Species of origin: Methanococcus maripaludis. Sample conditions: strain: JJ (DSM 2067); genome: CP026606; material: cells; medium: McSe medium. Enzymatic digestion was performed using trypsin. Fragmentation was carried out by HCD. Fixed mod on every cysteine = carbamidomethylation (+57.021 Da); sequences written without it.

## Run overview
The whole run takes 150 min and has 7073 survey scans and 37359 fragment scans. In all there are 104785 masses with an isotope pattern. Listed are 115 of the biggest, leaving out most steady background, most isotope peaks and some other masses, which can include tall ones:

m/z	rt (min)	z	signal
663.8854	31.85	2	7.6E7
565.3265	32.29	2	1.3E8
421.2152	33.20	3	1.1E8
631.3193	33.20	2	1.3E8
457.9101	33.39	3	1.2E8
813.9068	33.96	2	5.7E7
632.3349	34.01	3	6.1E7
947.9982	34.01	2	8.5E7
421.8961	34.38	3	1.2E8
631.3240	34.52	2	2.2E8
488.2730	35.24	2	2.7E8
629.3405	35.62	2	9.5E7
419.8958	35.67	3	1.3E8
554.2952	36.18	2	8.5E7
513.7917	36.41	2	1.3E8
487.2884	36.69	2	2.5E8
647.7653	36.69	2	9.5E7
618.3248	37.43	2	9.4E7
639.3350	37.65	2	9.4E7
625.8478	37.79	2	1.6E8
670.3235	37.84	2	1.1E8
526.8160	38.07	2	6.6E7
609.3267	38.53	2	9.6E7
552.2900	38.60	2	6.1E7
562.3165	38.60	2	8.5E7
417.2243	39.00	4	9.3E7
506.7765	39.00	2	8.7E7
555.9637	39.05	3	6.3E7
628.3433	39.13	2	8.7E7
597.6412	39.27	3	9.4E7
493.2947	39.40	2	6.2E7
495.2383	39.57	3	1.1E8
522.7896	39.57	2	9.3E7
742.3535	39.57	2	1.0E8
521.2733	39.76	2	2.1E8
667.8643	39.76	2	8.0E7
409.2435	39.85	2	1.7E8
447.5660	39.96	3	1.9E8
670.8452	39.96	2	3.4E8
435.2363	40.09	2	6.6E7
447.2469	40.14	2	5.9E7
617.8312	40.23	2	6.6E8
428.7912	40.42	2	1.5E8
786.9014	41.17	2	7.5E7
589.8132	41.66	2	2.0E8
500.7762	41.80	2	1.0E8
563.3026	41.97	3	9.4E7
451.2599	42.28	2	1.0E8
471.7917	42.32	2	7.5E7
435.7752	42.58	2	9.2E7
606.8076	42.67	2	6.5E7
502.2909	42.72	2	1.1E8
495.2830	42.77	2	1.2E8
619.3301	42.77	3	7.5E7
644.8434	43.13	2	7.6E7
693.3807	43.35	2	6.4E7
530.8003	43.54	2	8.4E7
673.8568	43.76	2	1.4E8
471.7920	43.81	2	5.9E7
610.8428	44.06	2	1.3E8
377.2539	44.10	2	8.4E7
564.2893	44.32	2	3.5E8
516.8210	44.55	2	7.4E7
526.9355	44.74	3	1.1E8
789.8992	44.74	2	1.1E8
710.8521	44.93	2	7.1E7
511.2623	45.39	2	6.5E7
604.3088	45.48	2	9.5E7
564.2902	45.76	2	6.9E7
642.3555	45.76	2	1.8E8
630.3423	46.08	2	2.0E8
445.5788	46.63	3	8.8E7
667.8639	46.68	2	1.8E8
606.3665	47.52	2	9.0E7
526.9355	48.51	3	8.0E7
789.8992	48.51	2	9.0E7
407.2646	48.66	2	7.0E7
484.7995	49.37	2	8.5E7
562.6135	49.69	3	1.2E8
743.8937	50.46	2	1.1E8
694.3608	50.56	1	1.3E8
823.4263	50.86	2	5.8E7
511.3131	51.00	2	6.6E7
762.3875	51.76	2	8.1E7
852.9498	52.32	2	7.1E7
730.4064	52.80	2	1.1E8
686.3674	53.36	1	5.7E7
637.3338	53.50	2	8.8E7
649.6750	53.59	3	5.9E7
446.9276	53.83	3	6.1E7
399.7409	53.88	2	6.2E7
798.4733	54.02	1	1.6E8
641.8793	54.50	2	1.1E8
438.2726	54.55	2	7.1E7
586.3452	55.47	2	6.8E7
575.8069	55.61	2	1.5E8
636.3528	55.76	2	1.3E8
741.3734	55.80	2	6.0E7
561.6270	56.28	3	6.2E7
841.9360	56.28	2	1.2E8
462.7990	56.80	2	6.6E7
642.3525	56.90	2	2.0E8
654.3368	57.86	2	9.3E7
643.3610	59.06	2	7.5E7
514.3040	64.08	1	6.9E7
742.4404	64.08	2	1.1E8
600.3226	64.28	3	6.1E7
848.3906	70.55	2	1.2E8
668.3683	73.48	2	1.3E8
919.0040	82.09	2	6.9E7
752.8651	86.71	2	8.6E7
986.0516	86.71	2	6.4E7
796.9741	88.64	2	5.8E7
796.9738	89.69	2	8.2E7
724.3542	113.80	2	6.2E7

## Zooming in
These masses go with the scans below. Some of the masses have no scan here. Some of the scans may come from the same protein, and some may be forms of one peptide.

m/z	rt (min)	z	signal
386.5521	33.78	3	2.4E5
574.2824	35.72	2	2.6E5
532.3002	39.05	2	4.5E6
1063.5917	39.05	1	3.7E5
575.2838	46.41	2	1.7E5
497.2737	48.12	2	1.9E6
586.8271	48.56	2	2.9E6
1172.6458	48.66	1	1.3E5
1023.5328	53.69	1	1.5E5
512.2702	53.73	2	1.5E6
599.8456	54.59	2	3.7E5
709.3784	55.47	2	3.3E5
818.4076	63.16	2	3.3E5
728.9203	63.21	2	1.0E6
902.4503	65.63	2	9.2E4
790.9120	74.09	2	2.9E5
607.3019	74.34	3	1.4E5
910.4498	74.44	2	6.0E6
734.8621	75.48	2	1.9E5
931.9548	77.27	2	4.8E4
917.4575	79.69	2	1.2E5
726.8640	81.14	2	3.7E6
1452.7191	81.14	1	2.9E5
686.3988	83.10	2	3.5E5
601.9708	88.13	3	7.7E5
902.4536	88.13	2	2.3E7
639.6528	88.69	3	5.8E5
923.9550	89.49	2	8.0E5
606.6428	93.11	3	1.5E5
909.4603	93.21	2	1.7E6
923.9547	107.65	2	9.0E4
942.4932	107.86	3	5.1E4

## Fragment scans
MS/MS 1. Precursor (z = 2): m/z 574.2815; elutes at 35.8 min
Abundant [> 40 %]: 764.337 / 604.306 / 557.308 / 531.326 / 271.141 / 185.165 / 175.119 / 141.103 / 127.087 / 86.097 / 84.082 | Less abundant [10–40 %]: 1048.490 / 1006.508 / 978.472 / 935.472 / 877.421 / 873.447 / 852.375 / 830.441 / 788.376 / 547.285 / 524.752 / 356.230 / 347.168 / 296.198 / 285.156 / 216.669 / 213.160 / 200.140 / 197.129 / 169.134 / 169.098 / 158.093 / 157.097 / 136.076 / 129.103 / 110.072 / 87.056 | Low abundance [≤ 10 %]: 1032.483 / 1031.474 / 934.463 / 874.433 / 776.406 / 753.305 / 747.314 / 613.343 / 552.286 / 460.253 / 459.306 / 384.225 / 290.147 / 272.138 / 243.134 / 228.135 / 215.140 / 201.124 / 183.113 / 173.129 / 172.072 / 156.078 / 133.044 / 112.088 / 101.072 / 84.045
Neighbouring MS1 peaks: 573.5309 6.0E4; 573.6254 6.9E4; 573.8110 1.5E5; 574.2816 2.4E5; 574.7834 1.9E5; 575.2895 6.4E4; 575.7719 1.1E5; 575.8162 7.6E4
Peak identities: y1 +R 175.119 | y2 +D 290.147 | y3 +G 347.168 | y4 +I 460.253 | y5 +S 547.285 | y6 +G 604.306 | y7 +C 764.337 | y8 +L 877.421 | y10 +GN 1048.490 | y10(2+) 524.752 | b2 +VG 157.097 | b3 +N 271.141 | b4 +L 384.225 | y1-NH3 158.093 | y2-H2O 272.138 | y7-NH3 747.314 | a2 129.103 | a4 356.230 | internal GN 172.072 | internal SI-CO 173.129 | internal SI-H2O 183.113 | internal NL-CO 200.140 | internal SI 201.124 | internal NL 228.135 | internal GNL 285.156 | L/I immonium 86.097 | N immonium 87.056 | R-NH3 immonium 112.088 | C(cam) immonium 133.044
Candidate sequences:
#1 VGNLCGSIGDR 0.99

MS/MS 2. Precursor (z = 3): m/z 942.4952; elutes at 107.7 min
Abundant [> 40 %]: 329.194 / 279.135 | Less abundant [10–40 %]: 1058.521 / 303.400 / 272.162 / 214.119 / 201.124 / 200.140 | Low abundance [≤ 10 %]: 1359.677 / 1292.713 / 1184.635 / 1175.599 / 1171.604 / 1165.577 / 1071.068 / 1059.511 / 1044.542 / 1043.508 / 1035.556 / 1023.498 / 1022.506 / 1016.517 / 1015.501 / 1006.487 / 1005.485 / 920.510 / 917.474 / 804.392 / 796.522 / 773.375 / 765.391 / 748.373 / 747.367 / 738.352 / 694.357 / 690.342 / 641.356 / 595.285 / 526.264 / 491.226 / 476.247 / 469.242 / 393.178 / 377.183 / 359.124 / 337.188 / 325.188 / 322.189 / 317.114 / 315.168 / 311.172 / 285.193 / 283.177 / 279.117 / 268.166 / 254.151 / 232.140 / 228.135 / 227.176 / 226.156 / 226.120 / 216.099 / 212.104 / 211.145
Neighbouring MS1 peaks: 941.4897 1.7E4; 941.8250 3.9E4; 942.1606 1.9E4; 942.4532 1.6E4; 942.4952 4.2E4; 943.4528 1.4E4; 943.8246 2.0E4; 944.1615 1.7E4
Peak identities: none
Candidate sequences: none found

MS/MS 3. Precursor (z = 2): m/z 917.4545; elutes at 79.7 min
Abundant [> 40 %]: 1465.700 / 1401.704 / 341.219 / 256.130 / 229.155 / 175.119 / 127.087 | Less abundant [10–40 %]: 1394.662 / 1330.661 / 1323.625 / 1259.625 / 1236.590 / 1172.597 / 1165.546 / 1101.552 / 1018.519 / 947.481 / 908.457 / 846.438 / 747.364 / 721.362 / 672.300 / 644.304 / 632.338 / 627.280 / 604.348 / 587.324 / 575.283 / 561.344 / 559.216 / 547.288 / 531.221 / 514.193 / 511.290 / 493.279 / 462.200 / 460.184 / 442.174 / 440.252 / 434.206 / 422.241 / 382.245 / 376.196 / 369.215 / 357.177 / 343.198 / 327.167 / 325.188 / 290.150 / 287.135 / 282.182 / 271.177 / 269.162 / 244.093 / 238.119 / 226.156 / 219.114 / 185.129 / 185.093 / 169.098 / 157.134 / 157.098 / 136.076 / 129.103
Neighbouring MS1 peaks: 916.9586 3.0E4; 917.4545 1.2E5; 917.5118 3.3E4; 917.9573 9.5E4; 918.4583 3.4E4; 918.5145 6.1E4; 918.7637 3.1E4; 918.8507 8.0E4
Peak identities: y1 +R 175.119 | y4 +SGG 376.196 | y8 846.438 | y9 +T 947.481 | y10 +A 1018.519 | y11 +M[Oxidation] 1165.546 | y12 +A 1236.590 | y13 +S 1323.625 | y14 +A 1394.662 | y15 +A 1465.700 | b2 +SP 185.093 | b3 +A 256.130 | b4 +I 369.215 | b5 +A 440.252 | b6 +A 511.290 | y11-CH4SO 1101.552 | y12-CH4SO 1172.597 | y13-CH4SO 1259.625 | y14-CH4SO 1330.661 | y15-CH4SO 1401.704 | b3-H2O 238.119 | b5-H2O 422.241 | b6-H2O 493.279 | a2 157.098 | a4 341.219 | prec-H2O(2+) 908.457 | internal PAI 282.182 | internal IAAS 343.198
Candidate sequences:
#1 SPAIAASAM[Oxidation]ATLDELSGGR 0.99

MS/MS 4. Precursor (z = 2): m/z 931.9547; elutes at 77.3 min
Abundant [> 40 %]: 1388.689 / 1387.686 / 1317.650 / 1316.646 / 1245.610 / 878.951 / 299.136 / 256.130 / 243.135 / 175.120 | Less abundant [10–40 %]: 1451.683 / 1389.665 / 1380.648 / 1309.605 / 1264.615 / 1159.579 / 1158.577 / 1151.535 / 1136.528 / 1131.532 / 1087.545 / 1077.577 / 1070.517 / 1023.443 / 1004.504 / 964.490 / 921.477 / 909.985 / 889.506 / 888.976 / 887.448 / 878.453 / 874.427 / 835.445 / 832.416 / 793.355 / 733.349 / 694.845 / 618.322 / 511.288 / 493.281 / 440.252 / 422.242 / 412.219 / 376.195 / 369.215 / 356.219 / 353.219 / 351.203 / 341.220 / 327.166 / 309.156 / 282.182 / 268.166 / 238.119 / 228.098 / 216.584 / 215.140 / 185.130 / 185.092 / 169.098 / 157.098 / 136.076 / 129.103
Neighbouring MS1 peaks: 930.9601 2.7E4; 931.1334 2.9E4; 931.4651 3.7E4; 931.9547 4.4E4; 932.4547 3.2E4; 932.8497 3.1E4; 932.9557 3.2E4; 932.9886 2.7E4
Peak identities: none
Candidate sequences: none found

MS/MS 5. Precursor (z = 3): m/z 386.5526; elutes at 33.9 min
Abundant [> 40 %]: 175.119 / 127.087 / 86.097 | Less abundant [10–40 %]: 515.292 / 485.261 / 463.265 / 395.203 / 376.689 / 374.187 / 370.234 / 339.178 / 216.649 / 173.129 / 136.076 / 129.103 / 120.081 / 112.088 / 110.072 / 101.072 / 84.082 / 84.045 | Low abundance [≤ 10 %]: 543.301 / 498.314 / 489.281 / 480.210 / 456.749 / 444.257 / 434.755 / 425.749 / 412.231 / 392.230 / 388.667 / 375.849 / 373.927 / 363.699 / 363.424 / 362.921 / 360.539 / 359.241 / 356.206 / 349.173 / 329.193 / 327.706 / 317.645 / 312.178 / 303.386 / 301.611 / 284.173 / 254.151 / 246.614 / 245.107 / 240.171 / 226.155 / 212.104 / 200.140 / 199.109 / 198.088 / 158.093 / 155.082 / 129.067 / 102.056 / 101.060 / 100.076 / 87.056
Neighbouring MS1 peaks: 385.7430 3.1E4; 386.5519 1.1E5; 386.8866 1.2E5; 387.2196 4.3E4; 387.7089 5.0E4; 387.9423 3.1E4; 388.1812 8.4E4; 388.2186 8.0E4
Peak identities: none
Candidate sequences: no peptide assigned

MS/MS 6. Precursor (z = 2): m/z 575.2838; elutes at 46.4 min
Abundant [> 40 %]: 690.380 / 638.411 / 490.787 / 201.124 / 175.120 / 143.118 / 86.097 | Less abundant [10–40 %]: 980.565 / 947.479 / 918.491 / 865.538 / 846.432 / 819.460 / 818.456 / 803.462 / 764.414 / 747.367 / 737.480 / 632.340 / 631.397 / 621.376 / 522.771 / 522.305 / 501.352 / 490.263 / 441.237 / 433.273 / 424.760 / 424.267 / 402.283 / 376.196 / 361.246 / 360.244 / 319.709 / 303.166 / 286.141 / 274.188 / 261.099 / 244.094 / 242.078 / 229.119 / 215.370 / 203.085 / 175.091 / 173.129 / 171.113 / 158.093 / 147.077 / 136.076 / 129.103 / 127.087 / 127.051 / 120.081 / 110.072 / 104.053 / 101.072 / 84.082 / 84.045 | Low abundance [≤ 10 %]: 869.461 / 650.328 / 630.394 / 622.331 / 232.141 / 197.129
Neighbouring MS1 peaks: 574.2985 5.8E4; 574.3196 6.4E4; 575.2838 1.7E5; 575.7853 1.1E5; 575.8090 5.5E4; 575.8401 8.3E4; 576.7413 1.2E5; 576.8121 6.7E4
Compared with scan 3, this peptide measures about 684.34 Da lighter. Recurring here: scan 3's y1, y4, y8 and y9.
Peak identities: y1 +R 175.120 | y2 +G 232.141 | y4 +SG 376.196 | y8 846.432 | y9 +T 947.479 | b2 +MA 203.085 | y1-NH3 158.093 | a2 175.091 | E-H2O immonium 84.045 | L/I immonium 86.097 | M immonium 104.053
Candidate sequences:
#1 MATLDELSGGR 0.55

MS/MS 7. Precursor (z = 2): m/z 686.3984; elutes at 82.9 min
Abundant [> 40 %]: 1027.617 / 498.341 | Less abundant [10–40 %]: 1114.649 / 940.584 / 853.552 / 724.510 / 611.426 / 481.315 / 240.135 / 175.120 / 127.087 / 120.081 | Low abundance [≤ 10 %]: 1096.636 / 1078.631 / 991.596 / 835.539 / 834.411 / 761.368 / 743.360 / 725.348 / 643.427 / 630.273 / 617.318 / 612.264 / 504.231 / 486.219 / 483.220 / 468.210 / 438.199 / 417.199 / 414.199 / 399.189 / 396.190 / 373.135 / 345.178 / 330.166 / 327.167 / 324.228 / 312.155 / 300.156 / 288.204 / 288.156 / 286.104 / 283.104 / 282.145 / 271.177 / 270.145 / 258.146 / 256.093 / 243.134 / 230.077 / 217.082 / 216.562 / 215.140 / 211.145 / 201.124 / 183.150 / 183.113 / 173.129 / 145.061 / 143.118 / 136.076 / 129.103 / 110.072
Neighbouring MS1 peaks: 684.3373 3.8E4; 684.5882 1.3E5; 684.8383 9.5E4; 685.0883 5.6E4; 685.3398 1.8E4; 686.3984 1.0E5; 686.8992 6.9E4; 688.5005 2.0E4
Peak identities: y1 +R 175.120 | y2 +L 288.204 | y4 +PI 498.341 | y5 +I 611.426 | y6 +L 724.510 | y7 +E 853.552 | y8 +S 940.584 | y9 +S 1027.617 | y10 +S 1114.649 | b2 +GS 145.061 | b3 +L 258.146 | b4 +S 345.178 | b8 761.368 | y2-NH3 271.177 | y4-NH3 481.315 | y7-H2O 835.539 | y10-H2O 1096.636 | b3-H2O 240.135 | b4-H2O 327.167 | b5-H2O 414.199 | b7-H2O 630.273 | b8-H2O 743.360 | internal SL-CO 173.129 | internal SL-H2O 183.113 | internal IP-CO 183.150 | internal SL 201.124 | internal IP 211.145 | internal EL-CO 215.140 | internal SE 217.082 | internal EL 243.134 | internal SLS-H2O 270.145 | internal SLS 288.156 | internal SEL-H2O 312.155 | internal LIP 324.228 | internal SEL 330.166 | internal SSEL 417.199
Candidate sequences:
#1 GSLSSSELIPILR 0.99

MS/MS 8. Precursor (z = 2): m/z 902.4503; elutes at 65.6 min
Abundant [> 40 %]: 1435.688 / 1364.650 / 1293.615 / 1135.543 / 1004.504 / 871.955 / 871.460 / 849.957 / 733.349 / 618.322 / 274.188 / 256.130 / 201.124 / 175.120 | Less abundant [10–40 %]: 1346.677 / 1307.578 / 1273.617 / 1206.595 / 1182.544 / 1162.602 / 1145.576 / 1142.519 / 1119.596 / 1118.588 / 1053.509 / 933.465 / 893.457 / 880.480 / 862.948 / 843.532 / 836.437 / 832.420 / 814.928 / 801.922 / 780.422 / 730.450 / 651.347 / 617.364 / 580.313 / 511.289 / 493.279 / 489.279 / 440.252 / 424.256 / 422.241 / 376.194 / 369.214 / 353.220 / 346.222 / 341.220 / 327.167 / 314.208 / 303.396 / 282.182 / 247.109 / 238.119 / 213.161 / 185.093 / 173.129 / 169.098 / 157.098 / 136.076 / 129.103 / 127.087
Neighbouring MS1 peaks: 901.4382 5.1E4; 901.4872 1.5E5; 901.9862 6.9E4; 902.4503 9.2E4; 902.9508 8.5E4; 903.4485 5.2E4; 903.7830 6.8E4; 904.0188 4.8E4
Peak identities: y1 +R 175.120 | y4 +SGG 376.194 | y5 +L 489.279 | y6 +E 618.322 | y7 +D 733.349 | y8 +V 832.420 | y9 +T 933.465 | y10 +A 1004.504 | y11 +M 1135.543 | y13 +SA 1293.615 | y14 +A 1364.650 | y15 +A 1435.688 | b2 +SP 185.093 | b3 +A 256.130 | b4 +I 369.214 | b5 +A 440.252 | b6 +A 511.289 | b3-H2O 238.119 | b5-H2O 422.241 | b6-H2O 493.279 | b7-H2O 580.313 | b8-H2O 651.347 | a2 157.098 | a4 341.220 | internal PA 169.098 | internal TV-CO 173.129 | internal TV 201.124 | internal PAI 282.182 | internal PAIA 353.220 | internal PAIAA 424.256
Candidate sequences:
#1 SPAIAASAMATVDELSGGR 0.99

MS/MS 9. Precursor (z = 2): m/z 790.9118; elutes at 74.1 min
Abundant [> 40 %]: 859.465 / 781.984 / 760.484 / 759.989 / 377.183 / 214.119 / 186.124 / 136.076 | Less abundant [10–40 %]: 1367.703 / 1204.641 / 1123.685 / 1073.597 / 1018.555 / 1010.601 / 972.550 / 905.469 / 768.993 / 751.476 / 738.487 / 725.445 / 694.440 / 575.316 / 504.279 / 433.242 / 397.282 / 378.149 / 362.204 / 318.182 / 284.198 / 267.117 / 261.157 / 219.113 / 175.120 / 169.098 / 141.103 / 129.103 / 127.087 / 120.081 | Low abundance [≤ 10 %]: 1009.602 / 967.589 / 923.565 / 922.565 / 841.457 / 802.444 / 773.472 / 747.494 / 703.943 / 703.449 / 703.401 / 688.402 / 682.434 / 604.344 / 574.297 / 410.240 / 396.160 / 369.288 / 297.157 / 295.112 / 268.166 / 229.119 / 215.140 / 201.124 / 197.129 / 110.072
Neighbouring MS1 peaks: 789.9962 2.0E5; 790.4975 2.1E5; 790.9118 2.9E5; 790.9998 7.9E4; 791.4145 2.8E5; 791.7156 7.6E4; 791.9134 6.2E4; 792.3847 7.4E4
Peak identities: y2 +NK 261.157 | y3 +T 362.204 | y4 +A 433.242 | y5 +A 504.279 | y6 +A 575.316 | y7 +L 688.402 | y8 +N 802.444 | y9 +G 859.465 | y10 +L 972.550 | y11 +T 1073.597 | y12 +M 1204.641 | y13 +Y 1367.703 | b2 +NV 214.119 | b3 +Y 377.183 | y1-H2O 129.103 | y9-H2O 841.457 | a2 186.124 | internal TL-H2O 197.129 | internal TL 215.140 | internal YM-CO 267.117 | internal YM 295.112 | internal YMT-H2O 378.149 | internal YMT 396.160 | Y immonium 136.076
Candidate sequences:
#1 NVYMTLGNLAAATNK 0.99

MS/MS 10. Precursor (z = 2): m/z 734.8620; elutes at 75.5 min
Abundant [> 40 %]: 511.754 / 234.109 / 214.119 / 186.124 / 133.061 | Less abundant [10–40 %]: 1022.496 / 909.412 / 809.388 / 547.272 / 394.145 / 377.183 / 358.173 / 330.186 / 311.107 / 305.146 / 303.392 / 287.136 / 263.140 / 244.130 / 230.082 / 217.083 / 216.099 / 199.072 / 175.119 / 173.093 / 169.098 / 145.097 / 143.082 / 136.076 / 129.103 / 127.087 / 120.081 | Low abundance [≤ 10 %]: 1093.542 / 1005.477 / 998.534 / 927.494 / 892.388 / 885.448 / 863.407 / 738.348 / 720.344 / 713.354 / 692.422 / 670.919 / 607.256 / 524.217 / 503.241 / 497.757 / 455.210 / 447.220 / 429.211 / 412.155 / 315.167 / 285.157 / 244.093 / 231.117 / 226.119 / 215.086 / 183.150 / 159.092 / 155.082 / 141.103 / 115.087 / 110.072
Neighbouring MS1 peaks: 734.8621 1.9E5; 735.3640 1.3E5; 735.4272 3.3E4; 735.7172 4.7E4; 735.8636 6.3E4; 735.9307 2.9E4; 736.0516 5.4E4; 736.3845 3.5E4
Peak identities: y1 +N 133.061 | y2 +T 234.109 | y3 +A 305.146 | y5 +AA 447.220 | b2 +NV 214.119 | b3 +Y 377.183 | b4 +M[Oxidation] 524.217 | b6 +TL 738.348 | b8 +GN 909.412 | b9 +L 1022.496 | b10 +A 1093.542 | y2-H2O 216.099 | y2-NH3 217.083 | y3-H2O 287.136 | y4-H2O 358.173 | y5-H2O 429.211 | y8-H2O 713.354 | y10-H2O 927.494 | b5-H2O 607.256 | b6-H2O 720.344 | b8-NH3 892.388 | b9-NH3 1005.477 | a2 186.124 | internal AA-CO 115.087 | internal AA 143.082 | internal AT-CO 145.097 | internal AT-H2O 155.082 | internal AT 173.093 | internal AAT-H2O 226.119 | internal AAT 244.130 | internal VY 263.140 | internal LGN 285.157 | internal YM[Oxidation] 311.107 | internal AAAT 315.167 | internal YM[Oxidation]T-H2O 394.145 | internal YM[Oxidation]T 412.155 | Y immonium 136.076
Candidate sequences:
#1 NVYM[Oxidation]TLGNLAAATN 0.99

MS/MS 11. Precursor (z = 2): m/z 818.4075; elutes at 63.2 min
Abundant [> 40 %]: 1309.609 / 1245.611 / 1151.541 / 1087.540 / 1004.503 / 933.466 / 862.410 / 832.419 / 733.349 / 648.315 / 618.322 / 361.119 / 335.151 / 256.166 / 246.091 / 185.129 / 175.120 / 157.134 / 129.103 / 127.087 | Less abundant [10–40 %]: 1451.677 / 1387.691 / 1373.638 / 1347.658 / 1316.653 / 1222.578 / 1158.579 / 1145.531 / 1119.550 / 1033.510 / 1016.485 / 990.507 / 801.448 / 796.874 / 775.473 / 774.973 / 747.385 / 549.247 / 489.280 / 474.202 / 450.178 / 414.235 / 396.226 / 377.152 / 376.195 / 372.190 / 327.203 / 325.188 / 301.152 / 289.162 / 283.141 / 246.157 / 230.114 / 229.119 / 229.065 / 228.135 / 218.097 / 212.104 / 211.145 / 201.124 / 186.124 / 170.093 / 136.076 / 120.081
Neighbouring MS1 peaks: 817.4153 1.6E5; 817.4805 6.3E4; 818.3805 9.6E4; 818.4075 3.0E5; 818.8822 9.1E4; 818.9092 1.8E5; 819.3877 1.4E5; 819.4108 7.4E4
Against scan 8, the neutral mass is about 168.09 Da lighter. The peaks in common include that scan's y1, y4, y5, y6, y7, y8, y9 and y10.
Peak identities: y1 +R 175.120 | y3 +GG 289.162 | y4 +S 376.195 | y5 +L 489.280 | y6 +E 618.322 | y7 +D 733.349 | y8 +V 832.419 | y9 +T 933.466 | y10 +A 1004.503 | y11 +M[Oxidation] 1151.541 | y12 +A 1222.578 | y13 +S 1309.609 | y15 +AA 1451.677 | b2 +AI 185.129 | b3 +A 256.166 | b4 +A 327.203 | b5 +S 414.235 | b14 1347.658 | y11-CH4SO 1087.540 | y12-CH4SO 1158.579 | y13-CH4SO 1245.611 | y14-CH4SO 1316.653 | y15-CH4SO 1387.691 | b5-H2O 396.226 | a2 157.134 | internal TV 201.124 | internal AAS-H2O 212.104 | internal AAS 230.114 | internal AASA 301.152 | internal ASAM[Oxidation] 377.152
Candidate sequences:
#1 AIAASAM[Oxidation]ATVDELSGGR 0.99

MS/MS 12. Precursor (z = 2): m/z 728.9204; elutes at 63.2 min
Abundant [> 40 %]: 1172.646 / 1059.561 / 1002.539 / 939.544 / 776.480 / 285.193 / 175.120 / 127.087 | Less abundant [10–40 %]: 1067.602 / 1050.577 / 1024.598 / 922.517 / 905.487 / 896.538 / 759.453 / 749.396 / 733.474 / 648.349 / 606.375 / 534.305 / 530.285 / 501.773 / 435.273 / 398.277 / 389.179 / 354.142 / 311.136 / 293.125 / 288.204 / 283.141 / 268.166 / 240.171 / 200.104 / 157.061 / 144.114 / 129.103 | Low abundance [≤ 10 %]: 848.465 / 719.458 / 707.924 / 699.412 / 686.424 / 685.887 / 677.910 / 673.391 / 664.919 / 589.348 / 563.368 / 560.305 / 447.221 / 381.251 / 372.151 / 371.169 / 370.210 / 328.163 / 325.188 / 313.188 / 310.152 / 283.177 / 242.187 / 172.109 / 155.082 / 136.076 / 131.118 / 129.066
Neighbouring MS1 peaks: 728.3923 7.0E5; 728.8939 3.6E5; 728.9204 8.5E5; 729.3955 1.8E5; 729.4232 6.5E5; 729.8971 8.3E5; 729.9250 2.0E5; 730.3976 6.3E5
Peak identities: y1 +R 175.120 | y4 +PYV 534.305 | y5 +N 648.349 | y6 +T 749.396 | y7 +V 848.465 | y8 +G 905.487 | y9 +P 1002.539 | y9(2+) 501.773 | y10 +G 1059.561 | y10(2+) 530.285 | y11 +L 1172.646 | b2 +IK[Carbamyl] 285.193 | b3 +L 398.277 | b2-NH3 268.166 | b3-NH3 381.251 | internal GP-CO 127.087 | internal GP 155.082 | internal LGPG 325.188 | Y immonium 136.076
Candidate sequences:
#1 IK[Carbamyl]LGPGVTNPYVR 0.90

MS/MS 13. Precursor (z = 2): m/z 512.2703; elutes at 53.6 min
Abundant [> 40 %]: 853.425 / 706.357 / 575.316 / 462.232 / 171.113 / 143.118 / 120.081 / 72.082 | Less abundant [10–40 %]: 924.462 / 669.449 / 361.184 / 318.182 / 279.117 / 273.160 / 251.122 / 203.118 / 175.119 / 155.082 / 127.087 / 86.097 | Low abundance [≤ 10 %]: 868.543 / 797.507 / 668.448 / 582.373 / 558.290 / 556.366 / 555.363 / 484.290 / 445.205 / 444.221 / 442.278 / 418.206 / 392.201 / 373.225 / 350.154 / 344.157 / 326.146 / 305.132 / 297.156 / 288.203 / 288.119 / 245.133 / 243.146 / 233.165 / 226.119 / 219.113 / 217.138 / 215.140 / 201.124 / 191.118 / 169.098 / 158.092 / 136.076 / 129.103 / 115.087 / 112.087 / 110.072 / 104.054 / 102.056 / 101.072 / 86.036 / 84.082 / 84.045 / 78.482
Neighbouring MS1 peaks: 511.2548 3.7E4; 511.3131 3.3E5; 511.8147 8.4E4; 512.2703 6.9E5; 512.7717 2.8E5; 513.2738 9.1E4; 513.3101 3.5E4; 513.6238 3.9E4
Peak identities: y1 +R 175.119 | y3 +GE 361.184 | y4 +T 462.232 | y5 +I 575.316 | y6 +M 706.357 | y7 +F 853.425 | y8 +A 924.462 | b2 +VA 171.113 | b3 +F 318.182 | y1-NH3 158.092 | y3-NH3 344.157 | y4-H2O 444.221 | y4-NH3 445.205 | y5-NH3 558.290 | y7-H2O(2+) 418.206 | a2 143.118 | internal AF-CO 191.118 | internal IT 215.140 | internal MI-CO 217.138 | internal AF 219.113 | internal MI 245.133 | internal FM-CO 251.122 | internal FM 279.117 | internal TGE 288.119 | internal AFM 350.154 | internal FMI 392.201 | V immonium 72.082 | E-H2O immonium 84.045 | L/I immonium 86.097 | E immonium 102.056 | M immonium 104.054 | R-NH3 immonium 112.087 | F immonium 120.081
Candidate sequences:
#1 VAFMITGER 0.99
Looks chimeric with: GPAQIIPAVR (2+, m/z 511.31): b2 155.082 | b3 226.119 | y4 442.278 | y5 555.363 | y6 668.448

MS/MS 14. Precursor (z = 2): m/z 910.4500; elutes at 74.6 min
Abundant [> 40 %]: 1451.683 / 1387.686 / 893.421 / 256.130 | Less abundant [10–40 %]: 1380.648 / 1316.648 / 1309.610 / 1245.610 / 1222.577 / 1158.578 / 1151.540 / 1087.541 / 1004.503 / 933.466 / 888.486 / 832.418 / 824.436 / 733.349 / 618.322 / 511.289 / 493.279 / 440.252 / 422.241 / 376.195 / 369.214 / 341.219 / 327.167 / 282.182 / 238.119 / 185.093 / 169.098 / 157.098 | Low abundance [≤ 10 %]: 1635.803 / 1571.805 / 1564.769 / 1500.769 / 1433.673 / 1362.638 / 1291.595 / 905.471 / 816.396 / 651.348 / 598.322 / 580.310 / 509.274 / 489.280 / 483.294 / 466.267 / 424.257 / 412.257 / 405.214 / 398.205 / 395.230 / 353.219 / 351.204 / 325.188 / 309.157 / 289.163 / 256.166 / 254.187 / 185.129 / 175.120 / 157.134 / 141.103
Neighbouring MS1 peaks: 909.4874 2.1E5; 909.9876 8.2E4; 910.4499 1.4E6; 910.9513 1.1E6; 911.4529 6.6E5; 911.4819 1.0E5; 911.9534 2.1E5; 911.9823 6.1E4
Relative to scan 8, this peptide measures about 16.00 Da heavier. Shared peaks include that scan's y1, y4, y5, y6, y7, y8, y9 and y10. Moved by the same mass: scan 8's y11 to 1151.540, y13 to 1309.610, y14 to 1380.648, y15 to 1451.683.
Peak identities: y1 +R 175.120 | y3 +GG 289.163 | y4 +S 376.195 | y5 +L 489.280 | y6 +E 618.322 | y7 +D 733.349 | y8 +V 832.418 | y9 +T 933.466 | y10 +A 1004.503 | y11 +M[Oxidation] 1151.540 | y12 +A 1222.577 | y13 +S 1309.610 | y14 +A 1380.648 | y15 +A 1451.683 | y16 +I 1564.769 | y17 +A 1635.803 | b2 +SP 185.093 | b3 +A 256.130 | b4 +I 369.214 | b5 +A 440.252 | b6 +A 511.289 | b7 +S 598.322 | b9 +AM[Oxidation] 816.396 | b12 +ATV 1087.541 | y12-CH4SO 1158.578 | y13-CH4SO 1245.610 | y13-H2O 1291.595 | y14-CH4SO 1316.648 | y14-H2O 1362.638 | y15-CH4SO 1387.686 | y15-H2O 1433.673 | y16-CH4SO 1500.769 | y17-CH4SO 1571.805 | b3-H2O 238.119 | b4-H2O 351.204 | b5-H2O 422.241 | b6-H2O 493.279 | b7-H2O 580.310 | b8-H2O 651.348 | a2 157.098 | a4 341.219 | a5 412.257 | a6 483.294 | internal PA-CO 141.103 | internal AI-CO 157.134 | internal PA 169.098 | internal AI 185.129 | internal AIA 256.166 | internal PAI 282.182 | internal PAIA 353.219 | internal PAIAA 424.257
Candidate sequences:
#1 SPAIAASAM[Oxidation]ATVDELSGGR 0.99

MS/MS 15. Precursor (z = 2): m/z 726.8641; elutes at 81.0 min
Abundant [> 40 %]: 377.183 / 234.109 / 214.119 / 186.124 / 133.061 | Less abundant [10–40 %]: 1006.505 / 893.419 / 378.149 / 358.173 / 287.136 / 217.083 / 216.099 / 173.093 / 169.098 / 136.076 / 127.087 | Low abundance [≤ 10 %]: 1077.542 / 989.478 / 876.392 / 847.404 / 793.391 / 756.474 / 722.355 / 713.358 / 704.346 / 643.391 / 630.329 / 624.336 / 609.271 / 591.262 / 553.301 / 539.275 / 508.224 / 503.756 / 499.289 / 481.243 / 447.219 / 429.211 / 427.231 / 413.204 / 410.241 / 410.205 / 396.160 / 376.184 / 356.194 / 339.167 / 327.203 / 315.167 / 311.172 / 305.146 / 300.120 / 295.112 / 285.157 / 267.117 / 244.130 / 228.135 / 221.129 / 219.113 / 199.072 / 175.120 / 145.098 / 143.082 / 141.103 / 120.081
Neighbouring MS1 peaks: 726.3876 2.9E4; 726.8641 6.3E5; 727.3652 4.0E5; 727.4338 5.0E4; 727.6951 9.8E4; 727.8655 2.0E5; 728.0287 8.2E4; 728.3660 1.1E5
Against scan 10, this peptide measures about 16.00 Da lighter. Shared peaks include scan 10's b2, b3, y1, y2, y3 and y5. Shifted by that mass: scan 10's b4 to 508.224, b6 to 722.355, b8 to 893.419, b9 to 1006.505, b10 to 1077.542.
Peak identities: y1 +N 133.061 | y2 +T 234.109 | y3 +A 305.146 | y4 +A 376.184 | y5 +A 447.219 | b2 +NV 214.119 | b3 +Y 377.183 | b4 +M 508.224 | b5 +T 609.271 | b6 +L 722.355 | b8 +GN 893.419 | b9 +L 1006.505 | b10 +A 1077.542 | y2-H2O 216.099 | y2-NH3 217.083 | y3-H2O 287.136 | y4-H2O 358.173 | y5-H2O 429.211 | y8-H2O 713.358 | b5-H2O 591.262 | b6-H2O 704.346 | b8-NH3 876.392 | b9-NH3 989.478 | a2 186.124 | internal AA 143.082 | internal AT-CO 145.098 | internal AT 173.093 | internal NL 228.135 | internal AAT 244.130 | internal YM-CO 267.117 | internal LGN 285.157 | internal YM 295.112 | internal AAAT 315.167 | internal LAAA 327.203 | internal GNLA 356.194 | internal YMT-H2O 378.149 | internal YMT 396.160 | Y immonium 136.076
Candidate sequences:
#1 NVYMTLGNLAAATN 0.99

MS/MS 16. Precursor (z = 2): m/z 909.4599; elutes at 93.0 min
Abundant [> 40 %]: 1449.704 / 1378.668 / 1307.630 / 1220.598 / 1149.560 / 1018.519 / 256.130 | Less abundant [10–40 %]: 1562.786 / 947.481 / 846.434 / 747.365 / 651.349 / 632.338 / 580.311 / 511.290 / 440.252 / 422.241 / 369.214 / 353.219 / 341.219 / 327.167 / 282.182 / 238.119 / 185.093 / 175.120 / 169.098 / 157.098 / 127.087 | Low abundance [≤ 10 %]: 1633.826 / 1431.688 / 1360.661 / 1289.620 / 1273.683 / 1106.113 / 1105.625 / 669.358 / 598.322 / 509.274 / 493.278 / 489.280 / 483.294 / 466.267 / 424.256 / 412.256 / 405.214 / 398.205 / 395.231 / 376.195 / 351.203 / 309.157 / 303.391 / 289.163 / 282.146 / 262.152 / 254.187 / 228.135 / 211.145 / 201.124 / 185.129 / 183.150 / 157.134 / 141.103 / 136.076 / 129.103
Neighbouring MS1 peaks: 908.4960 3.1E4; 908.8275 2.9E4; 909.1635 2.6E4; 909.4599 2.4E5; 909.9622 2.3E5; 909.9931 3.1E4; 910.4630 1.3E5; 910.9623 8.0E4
Against scan 3, this peptide measures about 15.99 Da lighter. The peaks in common include that scan's b4, b5, b6, y1, y4, y8, y9 and y10. Shifted by that mass: scan 3's y11 to 1149.560, y12 to 1220.598, y13 to 1307.630, y14 to 1378.668, y15 to 1449.704.
Peak identities: y1 +R 175.120 | y3 +GG 289.163 | y4 +S 376.195 | y5 +L 489.280 | y8 +LDE 846.434 | y9 +T 947.481 | y10 +A 1018.519 | y11 +M 1149.560 | y12 +A 1220.598 | y13 +S 1307.630 | y14 +A 1378.668 | y15 +A 1449.704 | y16 +I 1562.786 | y17 +A 1633.826 | b2 +SP 185.093 | b3 +A 256.130 | b4 +I 369.214 | b5 +A 440.252 | b6 +A 511.290 | b7 +S 598.322 | b8 +A 669.358 | y13-H2O 1289.620 | y14-H2O 1360.661 | y15-H2O 1431.688 | b3-H2O 238.119 | b4-H2O 351.203 | b5-H2O 422.241 | b6-H2O 493.278 | b7-H2O 580.311 | b8-H2O 651.349 | a2 157.098 | a3 228.135 | a4 341.219 | a5 412.256 | a6 483.294 | internal PA-CO 141.103 | internal AI-CO 157.134 | internal PA 169.098 | internal AI 185.129 | internal LS 201.124 | internal PAI 282.182 | internal PAIA 353.219 | internal PAIAA 424.256
Candidate sequences:
#1 SPAIAASAMATLDELSGGR 0.99

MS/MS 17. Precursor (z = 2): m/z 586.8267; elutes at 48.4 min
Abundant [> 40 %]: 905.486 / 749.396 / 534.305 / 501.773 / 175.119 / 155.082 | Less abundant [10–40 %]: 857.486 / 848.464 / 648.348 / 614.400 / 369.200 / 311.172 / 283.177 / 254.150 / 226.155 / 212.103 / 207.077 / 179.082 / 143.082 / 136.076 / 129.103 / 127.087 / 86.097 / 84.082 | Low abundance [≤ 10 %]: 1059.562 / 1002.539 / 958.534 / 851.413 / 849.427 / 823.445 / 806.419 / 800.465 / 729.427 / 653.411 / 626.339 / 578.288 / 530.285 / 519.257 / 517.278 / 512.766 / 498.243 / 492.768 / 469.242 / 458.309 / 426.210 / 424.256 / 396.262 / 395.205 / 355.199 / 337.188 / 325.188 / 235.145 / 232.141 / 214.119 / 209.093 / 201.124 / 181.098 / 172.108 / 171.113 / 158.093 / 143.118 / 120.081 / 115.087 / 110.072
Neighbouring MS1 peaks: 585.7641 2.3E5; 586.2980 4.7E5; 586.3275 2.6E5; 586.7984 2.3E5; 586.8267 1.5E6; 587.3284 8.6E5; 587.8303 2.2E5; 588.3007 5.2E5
Compared with scan 12, the neutral mass is about 284.19 Da lighter. The peaks in common include that scan's y5, y6, y7, y8, y9, y9(2+), y10 and y10(2+).
Peak identities: y1 +R 175.119 | y4 +PYV 534.305 | y5 +N 648.348 | y6 +T 749.396 | y7 +V 848.464 | y8 +G 905.486 | y9 +P 1002.539 | y9(2+) 501.773 | y10 +G 1059.562 | y10(2+) 530.285 | b2 +LG 171.113 | b4 +PG 325.188 | b5 +V 424.256 | y1-NH3 158.093 | y4-NH3 517.278 | y9-H2O(2+) 492.768 | a2 143.118 | a5 396.262 | internal GP-CO 127.087 | internal GP 155.082 | internal VT 201.124 | internal NP 212.103 | internal PGV 254.150 | internal GPGV 311.172 | internal PGVT 355.199 | internal PGVTN 469.242 | L/I immonium 86.097 | Y immonium 136.076
Candidate sequences:
#1 LGPGVTNPYVR 0.99

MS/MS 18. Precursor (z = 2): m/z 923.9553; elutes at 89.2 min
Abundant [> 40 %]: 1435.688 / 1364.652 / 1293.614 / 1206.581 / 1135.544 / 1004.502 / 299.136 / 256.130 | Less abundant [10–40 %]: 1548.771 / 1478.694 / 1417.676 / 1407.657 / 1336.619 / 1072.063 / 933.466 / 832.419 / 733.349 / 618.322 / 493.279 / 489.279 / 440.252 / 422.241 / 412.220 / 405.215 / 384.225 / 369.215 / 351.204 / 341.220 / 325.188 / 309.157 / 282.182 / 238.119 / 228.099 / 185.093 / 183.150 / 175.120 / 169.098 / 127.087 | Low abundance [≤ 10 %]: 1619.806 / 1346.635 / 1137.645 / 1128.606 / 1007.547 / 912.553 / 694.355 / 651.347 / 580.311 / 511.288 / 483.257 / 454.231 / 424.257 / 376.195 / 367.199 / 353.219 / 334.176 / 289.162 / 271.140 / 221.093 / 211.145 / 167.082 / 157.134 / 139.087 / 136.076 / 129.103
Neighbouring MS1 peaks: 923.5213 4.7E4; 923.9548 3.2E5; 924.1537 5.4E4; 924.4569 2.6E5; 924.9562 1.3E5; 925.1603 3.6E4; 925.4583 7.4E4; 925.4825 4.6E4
Peak identities: none
Candidate sequences: unknown

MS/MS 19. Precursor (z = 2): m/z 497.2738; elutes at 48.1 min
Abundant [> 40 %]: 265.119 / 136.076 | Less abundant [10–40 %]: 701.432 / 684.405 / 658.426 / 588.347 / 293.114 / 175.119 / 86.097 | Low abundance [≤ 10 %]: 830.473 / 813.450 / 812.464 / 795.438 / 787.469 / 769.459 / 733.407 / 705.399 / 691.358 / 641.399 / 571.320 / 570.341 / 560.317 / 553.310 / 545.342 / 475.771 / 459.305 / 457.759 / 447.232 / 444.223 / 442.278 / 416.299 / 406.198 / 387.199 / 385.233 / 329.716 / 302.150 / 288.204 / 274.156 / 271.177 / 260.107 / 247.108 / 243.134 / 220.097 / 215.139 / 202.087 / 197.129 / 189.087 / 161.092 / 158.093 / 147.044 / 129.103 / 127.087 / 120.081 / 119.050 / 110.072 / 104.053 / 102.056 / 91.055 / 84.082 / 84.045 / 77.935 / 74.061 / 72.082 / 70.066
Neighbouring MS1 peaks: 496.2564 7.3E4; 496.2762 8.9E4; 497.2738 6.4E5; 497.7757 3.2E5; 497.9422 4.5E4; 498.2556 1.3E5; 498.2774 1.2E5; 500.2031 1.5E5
Peak identities: none
Candidate sequences: unidentified

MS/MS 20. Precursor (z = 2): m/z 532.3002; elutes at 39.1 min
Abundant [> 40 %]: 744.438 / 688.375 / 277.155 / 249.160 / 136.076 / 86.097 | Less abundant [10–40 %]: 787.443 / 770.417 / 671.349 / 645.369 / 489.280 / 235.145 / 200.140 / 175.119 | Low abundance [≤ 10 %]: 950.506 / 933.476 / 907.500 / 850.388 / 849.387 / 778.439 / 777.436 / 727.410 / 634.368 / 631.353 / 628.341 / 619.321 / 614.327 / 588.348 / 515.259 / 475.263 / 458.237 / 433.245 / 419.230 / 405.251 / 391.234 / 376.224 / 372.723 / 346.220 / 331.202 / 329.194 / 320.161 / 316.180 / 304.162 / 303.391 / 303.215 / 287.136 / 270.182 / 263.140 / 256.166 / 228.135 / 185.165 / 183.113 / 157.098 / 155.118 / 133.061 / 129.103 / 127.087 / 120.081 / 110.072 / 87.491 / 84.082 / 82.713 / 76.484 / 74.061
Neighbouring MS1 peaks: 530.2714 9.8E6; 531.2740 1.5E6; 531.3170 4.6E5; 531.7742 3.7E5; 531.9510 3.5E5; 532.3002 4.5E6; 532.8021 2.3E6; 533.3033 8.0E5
Peak identities: y1 +R 175.119 | y2 +K[Carbamyl] 346.220 | y3 +E 475.263 | y5 +VG 631.353 | y5(2+) 316.180 | y6 +G 688.375 | y7 +V 787.443 | y8 +Y 950.506 | b2 +IY 277.155 | b3 +V 376.224 | b4 +G 433.245 | y2-NH3 329.194 | y3-NH3 458.237 | y4-NH3 515.259 | y5-NH3 614.327 | y6-NH3 671.349 | y7-NH3 770.417 | y8-NH3 933.476 | a2 249.160 | a4 405.251 | internal VG-CO 129.103 | internal VG 157.098 | internal YV-CO 235.145 | internal VGV 256.166 | internal YV 263.140 | internal YVG 320.161 | internal YVGV 419.230 | L/I immonium 86.097 | Y immonium 136.076
Candidate sequences:
#1 IYVGVGEK[Carbamyl]R 0.90

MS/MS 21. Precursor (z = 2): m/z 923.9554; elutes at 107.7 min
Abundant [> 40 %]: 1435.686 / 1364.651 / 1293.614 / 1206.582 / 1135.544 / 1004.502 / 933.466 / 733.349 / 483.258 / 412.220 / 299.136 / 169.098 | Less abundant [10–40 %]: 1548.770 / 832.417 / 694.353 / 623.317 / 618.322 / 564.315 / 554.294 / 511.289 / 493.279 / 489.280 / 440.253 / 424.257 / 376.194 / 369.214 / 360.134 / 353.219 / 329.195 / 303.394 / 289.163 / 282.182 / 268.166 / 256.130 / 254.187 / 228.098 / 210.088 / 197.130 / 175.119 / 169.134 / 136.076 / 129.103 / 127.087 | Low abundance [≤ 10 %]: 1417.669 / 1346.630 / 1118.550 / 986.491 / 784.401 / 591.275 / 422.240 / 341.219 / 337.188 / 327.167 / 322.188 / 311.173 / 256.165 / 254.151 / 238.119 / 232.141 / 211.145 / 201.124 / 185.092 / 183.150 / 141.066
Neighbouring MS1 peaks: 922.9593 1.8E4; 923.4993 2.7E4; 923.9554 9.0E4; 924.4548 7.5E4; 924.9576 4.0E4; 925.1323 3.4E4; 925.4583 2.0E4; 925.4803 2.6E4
Compared with scan 8, the neutral mass is about 43.01 Da heavier. Recurring here: that scan's y7, y8, y9, y10, y11, y13, y14 and y15. Shifted by that mass: that scan's b2 to 228.098, b3 to 299.136, b4 to 412.220, b5 to 483.258, b6 to 554.294.
Peak identities: y1 +R 175.119 | y2 +G 232.141 | y3 +G 289.163 | y4 +S 376.194 | y5 +L 489.280 | y6 +E 618.322 | y7 +D 733.349 | y8 +V 832.417 | y9 +T 933.466 | y10 +A 1004.502 | y11 +M 1135.544 | y12 +A 1206.582 | y13 +S 1293.614 | y14 +A 1364.651 | y15 +A 1435.686 | y16 +I 1548.770 | b2 +[Carbamyl]-SP 228.098 | b3 +A 299.136 | b4 +I 412.220 | b5 +A 483.258 | b6 +A 554.294 | y10-H2O 986.491 | y14-H2O 1346.630 | y15-H2O 1417.669 | b2-H2O 210.088 | b7-H2O 623.317 | b8-H2O 694.353 | internal PA 169.098 | internal TV 201.124 | internal AIA 256.165 | internal PAI 282.182 | internal PAIA 353.219 | internal PAIAA 424.257 | internal PAIAAS 511.289
Candidate sequences:
#1 [Carbamyl]-SPAIAASAMATVDELSGGR 0.90

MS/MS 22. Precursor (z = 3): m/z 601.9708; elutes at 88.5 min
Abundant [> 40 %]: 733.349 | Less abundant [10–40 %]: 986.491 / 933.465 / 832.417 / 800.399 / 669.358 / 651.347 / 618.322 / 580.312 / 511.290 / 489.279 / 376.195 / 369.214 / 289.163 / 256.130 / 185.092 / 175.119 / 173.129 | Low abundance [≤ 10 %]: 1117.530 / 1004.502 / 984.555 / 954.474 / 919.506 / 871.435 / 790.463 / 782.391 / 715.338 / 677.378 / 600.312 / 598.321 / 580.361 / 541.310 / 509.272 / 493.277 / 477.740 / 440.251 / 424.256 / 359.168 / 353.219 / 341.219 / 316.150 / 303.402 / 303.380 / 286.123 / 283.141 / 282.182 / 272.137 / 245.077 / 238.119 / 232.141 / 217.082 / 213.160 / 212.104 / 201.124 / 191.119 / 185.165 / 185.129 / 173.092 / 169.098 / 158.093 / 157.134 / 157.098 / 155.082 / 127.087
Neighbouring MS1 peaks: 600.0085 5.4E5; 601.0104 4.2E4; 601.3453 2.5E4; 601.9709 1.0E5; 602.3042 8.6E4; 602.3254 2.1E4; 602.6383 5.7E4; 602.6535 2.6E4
Same neutral mass as scan 8, at another charge, but 23 min later. The peaks in common include scan 8's y1, y4, y5, y6, y7, y8, y9 and y10.
Peak identities: y1 +R 175.119 | y2 +G 232.141 | y3 +G 289.163 | y4 +S 376.195 | y5 +L 489.279 | y6 +E 618.322 | y7 +D 733.349 | y8 +V 832.417 | y9 +T 933.465 | y10 +A 1004.502 | b2 +SP 185.092 | b3 +A 256.130 | b4 +I 369.214 | b5 +A 440.251 | b6 +A 511.290 | b7 +S 598.321 | b8 +A 669.358 | b9 +M 800.399 | b10 +A 871.435 | y1-NH3 158.093 | y3-NH3 272.137 | y4-NH3 359.168 | y6-H2O 600.312 | y7-H2O 715.338 | y10-H2O 986.491 | y11-H2O 1117.530 | b3-H2O 238.119 | b6-H2O 493.277 | b7-H2O 580.312 | b8-H2O 651.347 | b9-H2O 782.391 | b11-H2O 954.474 | a2 157.098 | a4 341.219 | internal AT-H2O 155.082 | internal AI-CO 157.134 | internal PA 169.098 | internal AT 173.092 | internal TV-CO 173.129 | internal AI 185.129 | internal TV 201.124 | internal DE-CO 217.082 | internal DE 245.077 | internal PAI 282.182 | internal TVD 316.150 | internal PAIA 353.219 | internal PAIAA 424.256
Candidate sequences:
#1 SPAIAASAMATVDELSGGR 0.99

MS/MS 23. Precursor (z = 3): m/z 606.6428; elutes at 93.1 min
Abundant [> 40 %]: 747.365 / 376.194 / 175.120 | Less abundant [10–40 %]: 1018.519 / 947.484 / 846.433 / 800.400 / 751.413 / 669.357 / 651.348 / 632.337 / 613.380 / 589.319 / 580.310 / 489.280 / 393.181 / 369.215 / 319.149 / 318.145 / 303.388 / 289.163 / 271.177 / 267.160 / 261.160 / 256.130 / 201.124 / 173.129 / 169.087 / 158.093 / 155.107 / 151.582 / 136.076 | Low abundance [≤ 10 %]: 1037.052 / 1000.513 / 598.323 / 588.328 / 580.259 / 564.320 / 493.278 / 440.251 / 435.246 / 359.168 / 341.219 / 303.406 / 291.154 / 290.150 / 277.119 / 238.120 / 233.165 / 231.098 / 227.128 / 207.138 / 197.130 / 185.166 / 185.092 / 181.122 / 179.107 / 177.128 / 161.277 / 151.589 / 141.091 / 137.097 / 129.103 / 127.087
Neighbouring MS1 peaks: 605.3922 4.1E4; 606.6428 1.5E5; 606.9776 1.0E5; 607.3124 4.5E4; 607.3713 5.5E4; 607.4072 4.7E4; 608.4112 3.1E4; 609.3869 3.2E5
Same neutral mass as scan 16, at another charge and at about the same time. Recurring here: scan 16's b8, y1, y3, y4, y5, y8, y9 and y10.
Peak identities: y1 +R 175.120 | y3 +GG 289.163 | y4 +S 376.194 | y5 +L 489.280 | y8 +LDE 846.433 | y9 +T 947.484 | y10 +A 1018.519 | b2 +SP 185.092 | b3 +A 256.130 | b4 +I 369.215 | b5 +A 440.251 | b7 +AS 598.323 | b8 +A 669.357 | b9 +M 800.400 | y1-NH3 158.093 | y4-NH3 359.168 | y10-H2O 1000.513 | b3-H2O 238.120 | b6-H2O 493.278 | b7-H2O 580.310 | b8-H2O 651.348 | a4 341.219
Candidate sequences:
#1 SPAIAASAMATLDELSGGR 0.99

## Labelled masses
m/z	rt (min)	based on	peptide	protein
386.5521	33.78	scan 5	no label	-
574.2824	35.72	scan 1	VGNLCGSIGDR	Phosphate-specific transport system accessory protein PhoU (A0A2L1CCN2)
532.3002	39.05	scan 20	IYVGVGEK[Carbamyl]R	50S ribosome-binding GTPase (A0A8T3W5X1)
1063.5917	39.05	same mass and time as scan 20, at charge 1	IYVGVGEK[Carbamyl]R	50S ribosome-binding GTPase (A0A8T3W5X1)
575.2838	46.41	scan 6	MATLDELSGGR (uncertain)	a variant or close relative of mer, if the peptide is right
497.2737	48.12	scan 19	no label	-
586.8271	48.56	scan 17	LGPGVTNPYVR	mer
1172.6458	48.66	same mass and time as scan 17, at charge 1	LGPGVTNPYVR	mer
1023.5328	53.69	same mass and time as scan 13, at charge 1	VAFMITGER	Phosphate-specific transport system accessory protein PhoU (A0A2L1CCN2)
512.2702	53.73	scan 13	VAFMITGER	Phosphate-specific transport system accessory protein PhoU (A0A2L1CCN2)
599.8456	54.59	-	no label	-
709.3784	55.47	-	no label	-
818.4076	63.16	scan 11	AIAASAM[Oxidation]ATVDELSGGR	mer
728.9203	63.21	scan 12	IK[Carbamyl]LGPGVTNPYVR	mer
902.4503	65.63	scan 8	SPAIAASAMATVDELSGGR	mer
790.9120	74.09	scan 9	NVYMTLGNLAAATNK	mer
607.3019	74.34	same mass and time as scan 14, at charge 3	SPAIAASAM[Oxidation]ATVDELSGGR	mer
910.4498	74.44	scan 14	SPAIAASAM[Oxidation]ATVDELSGGR	mer
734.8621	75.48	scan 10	NVYM[Oxidation]TLGNLAAATN	mer
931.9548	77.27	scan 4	no label	-
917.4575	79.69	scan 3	SPAIAASAM[Oxidation]ATLDELSGGR	a variant or close relative of mer
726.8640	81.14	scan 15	NVYMTLGNLAAATN	mer
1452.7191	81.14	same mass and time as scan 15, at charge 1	NVYMTLGNLAAATN	mer
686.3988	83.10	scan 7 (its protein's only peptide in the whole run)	GSLSSSELIPILR	Putative methanogen marker protein 4 (A0A8T4CRL8) (rests on one peptide)
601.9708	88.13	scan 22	SPAIAASAMATVDELSGGR	mer
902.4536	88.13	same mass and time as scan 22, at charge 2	SPAIAASAMATVDELSGGR	mer
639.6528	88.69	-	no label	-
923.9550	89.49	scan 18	no label	-
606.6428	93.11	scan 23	SPAIAASAMATLDELSGGR	a variant or close relative of mer
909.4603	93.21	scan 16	SPAIAASAMATLDELSGGR	a variant or close relative of mer
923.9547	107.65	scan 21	[Carbamyl]-SPAIAASAMATVDELSGGR	mer
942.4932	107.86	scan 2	no label	-

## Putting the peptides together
- Scans 1 and 13: 2 peptides of Phosphate-specific transport system accessory protein PhoU (HNP94_000629, A0A2L1CCN2). These scans cover residues 195-214 of its 233 residues.
- Scans 3, 8, 9, 10, 11, 12, 14, 15, 16, 17, 21, 22 and 23: 7 peptides of 5,10-methylenetetrahydromethanopterin reductase (mer, A0A7J9P8K4) or of its close relatives. Scan 6 may belong here too.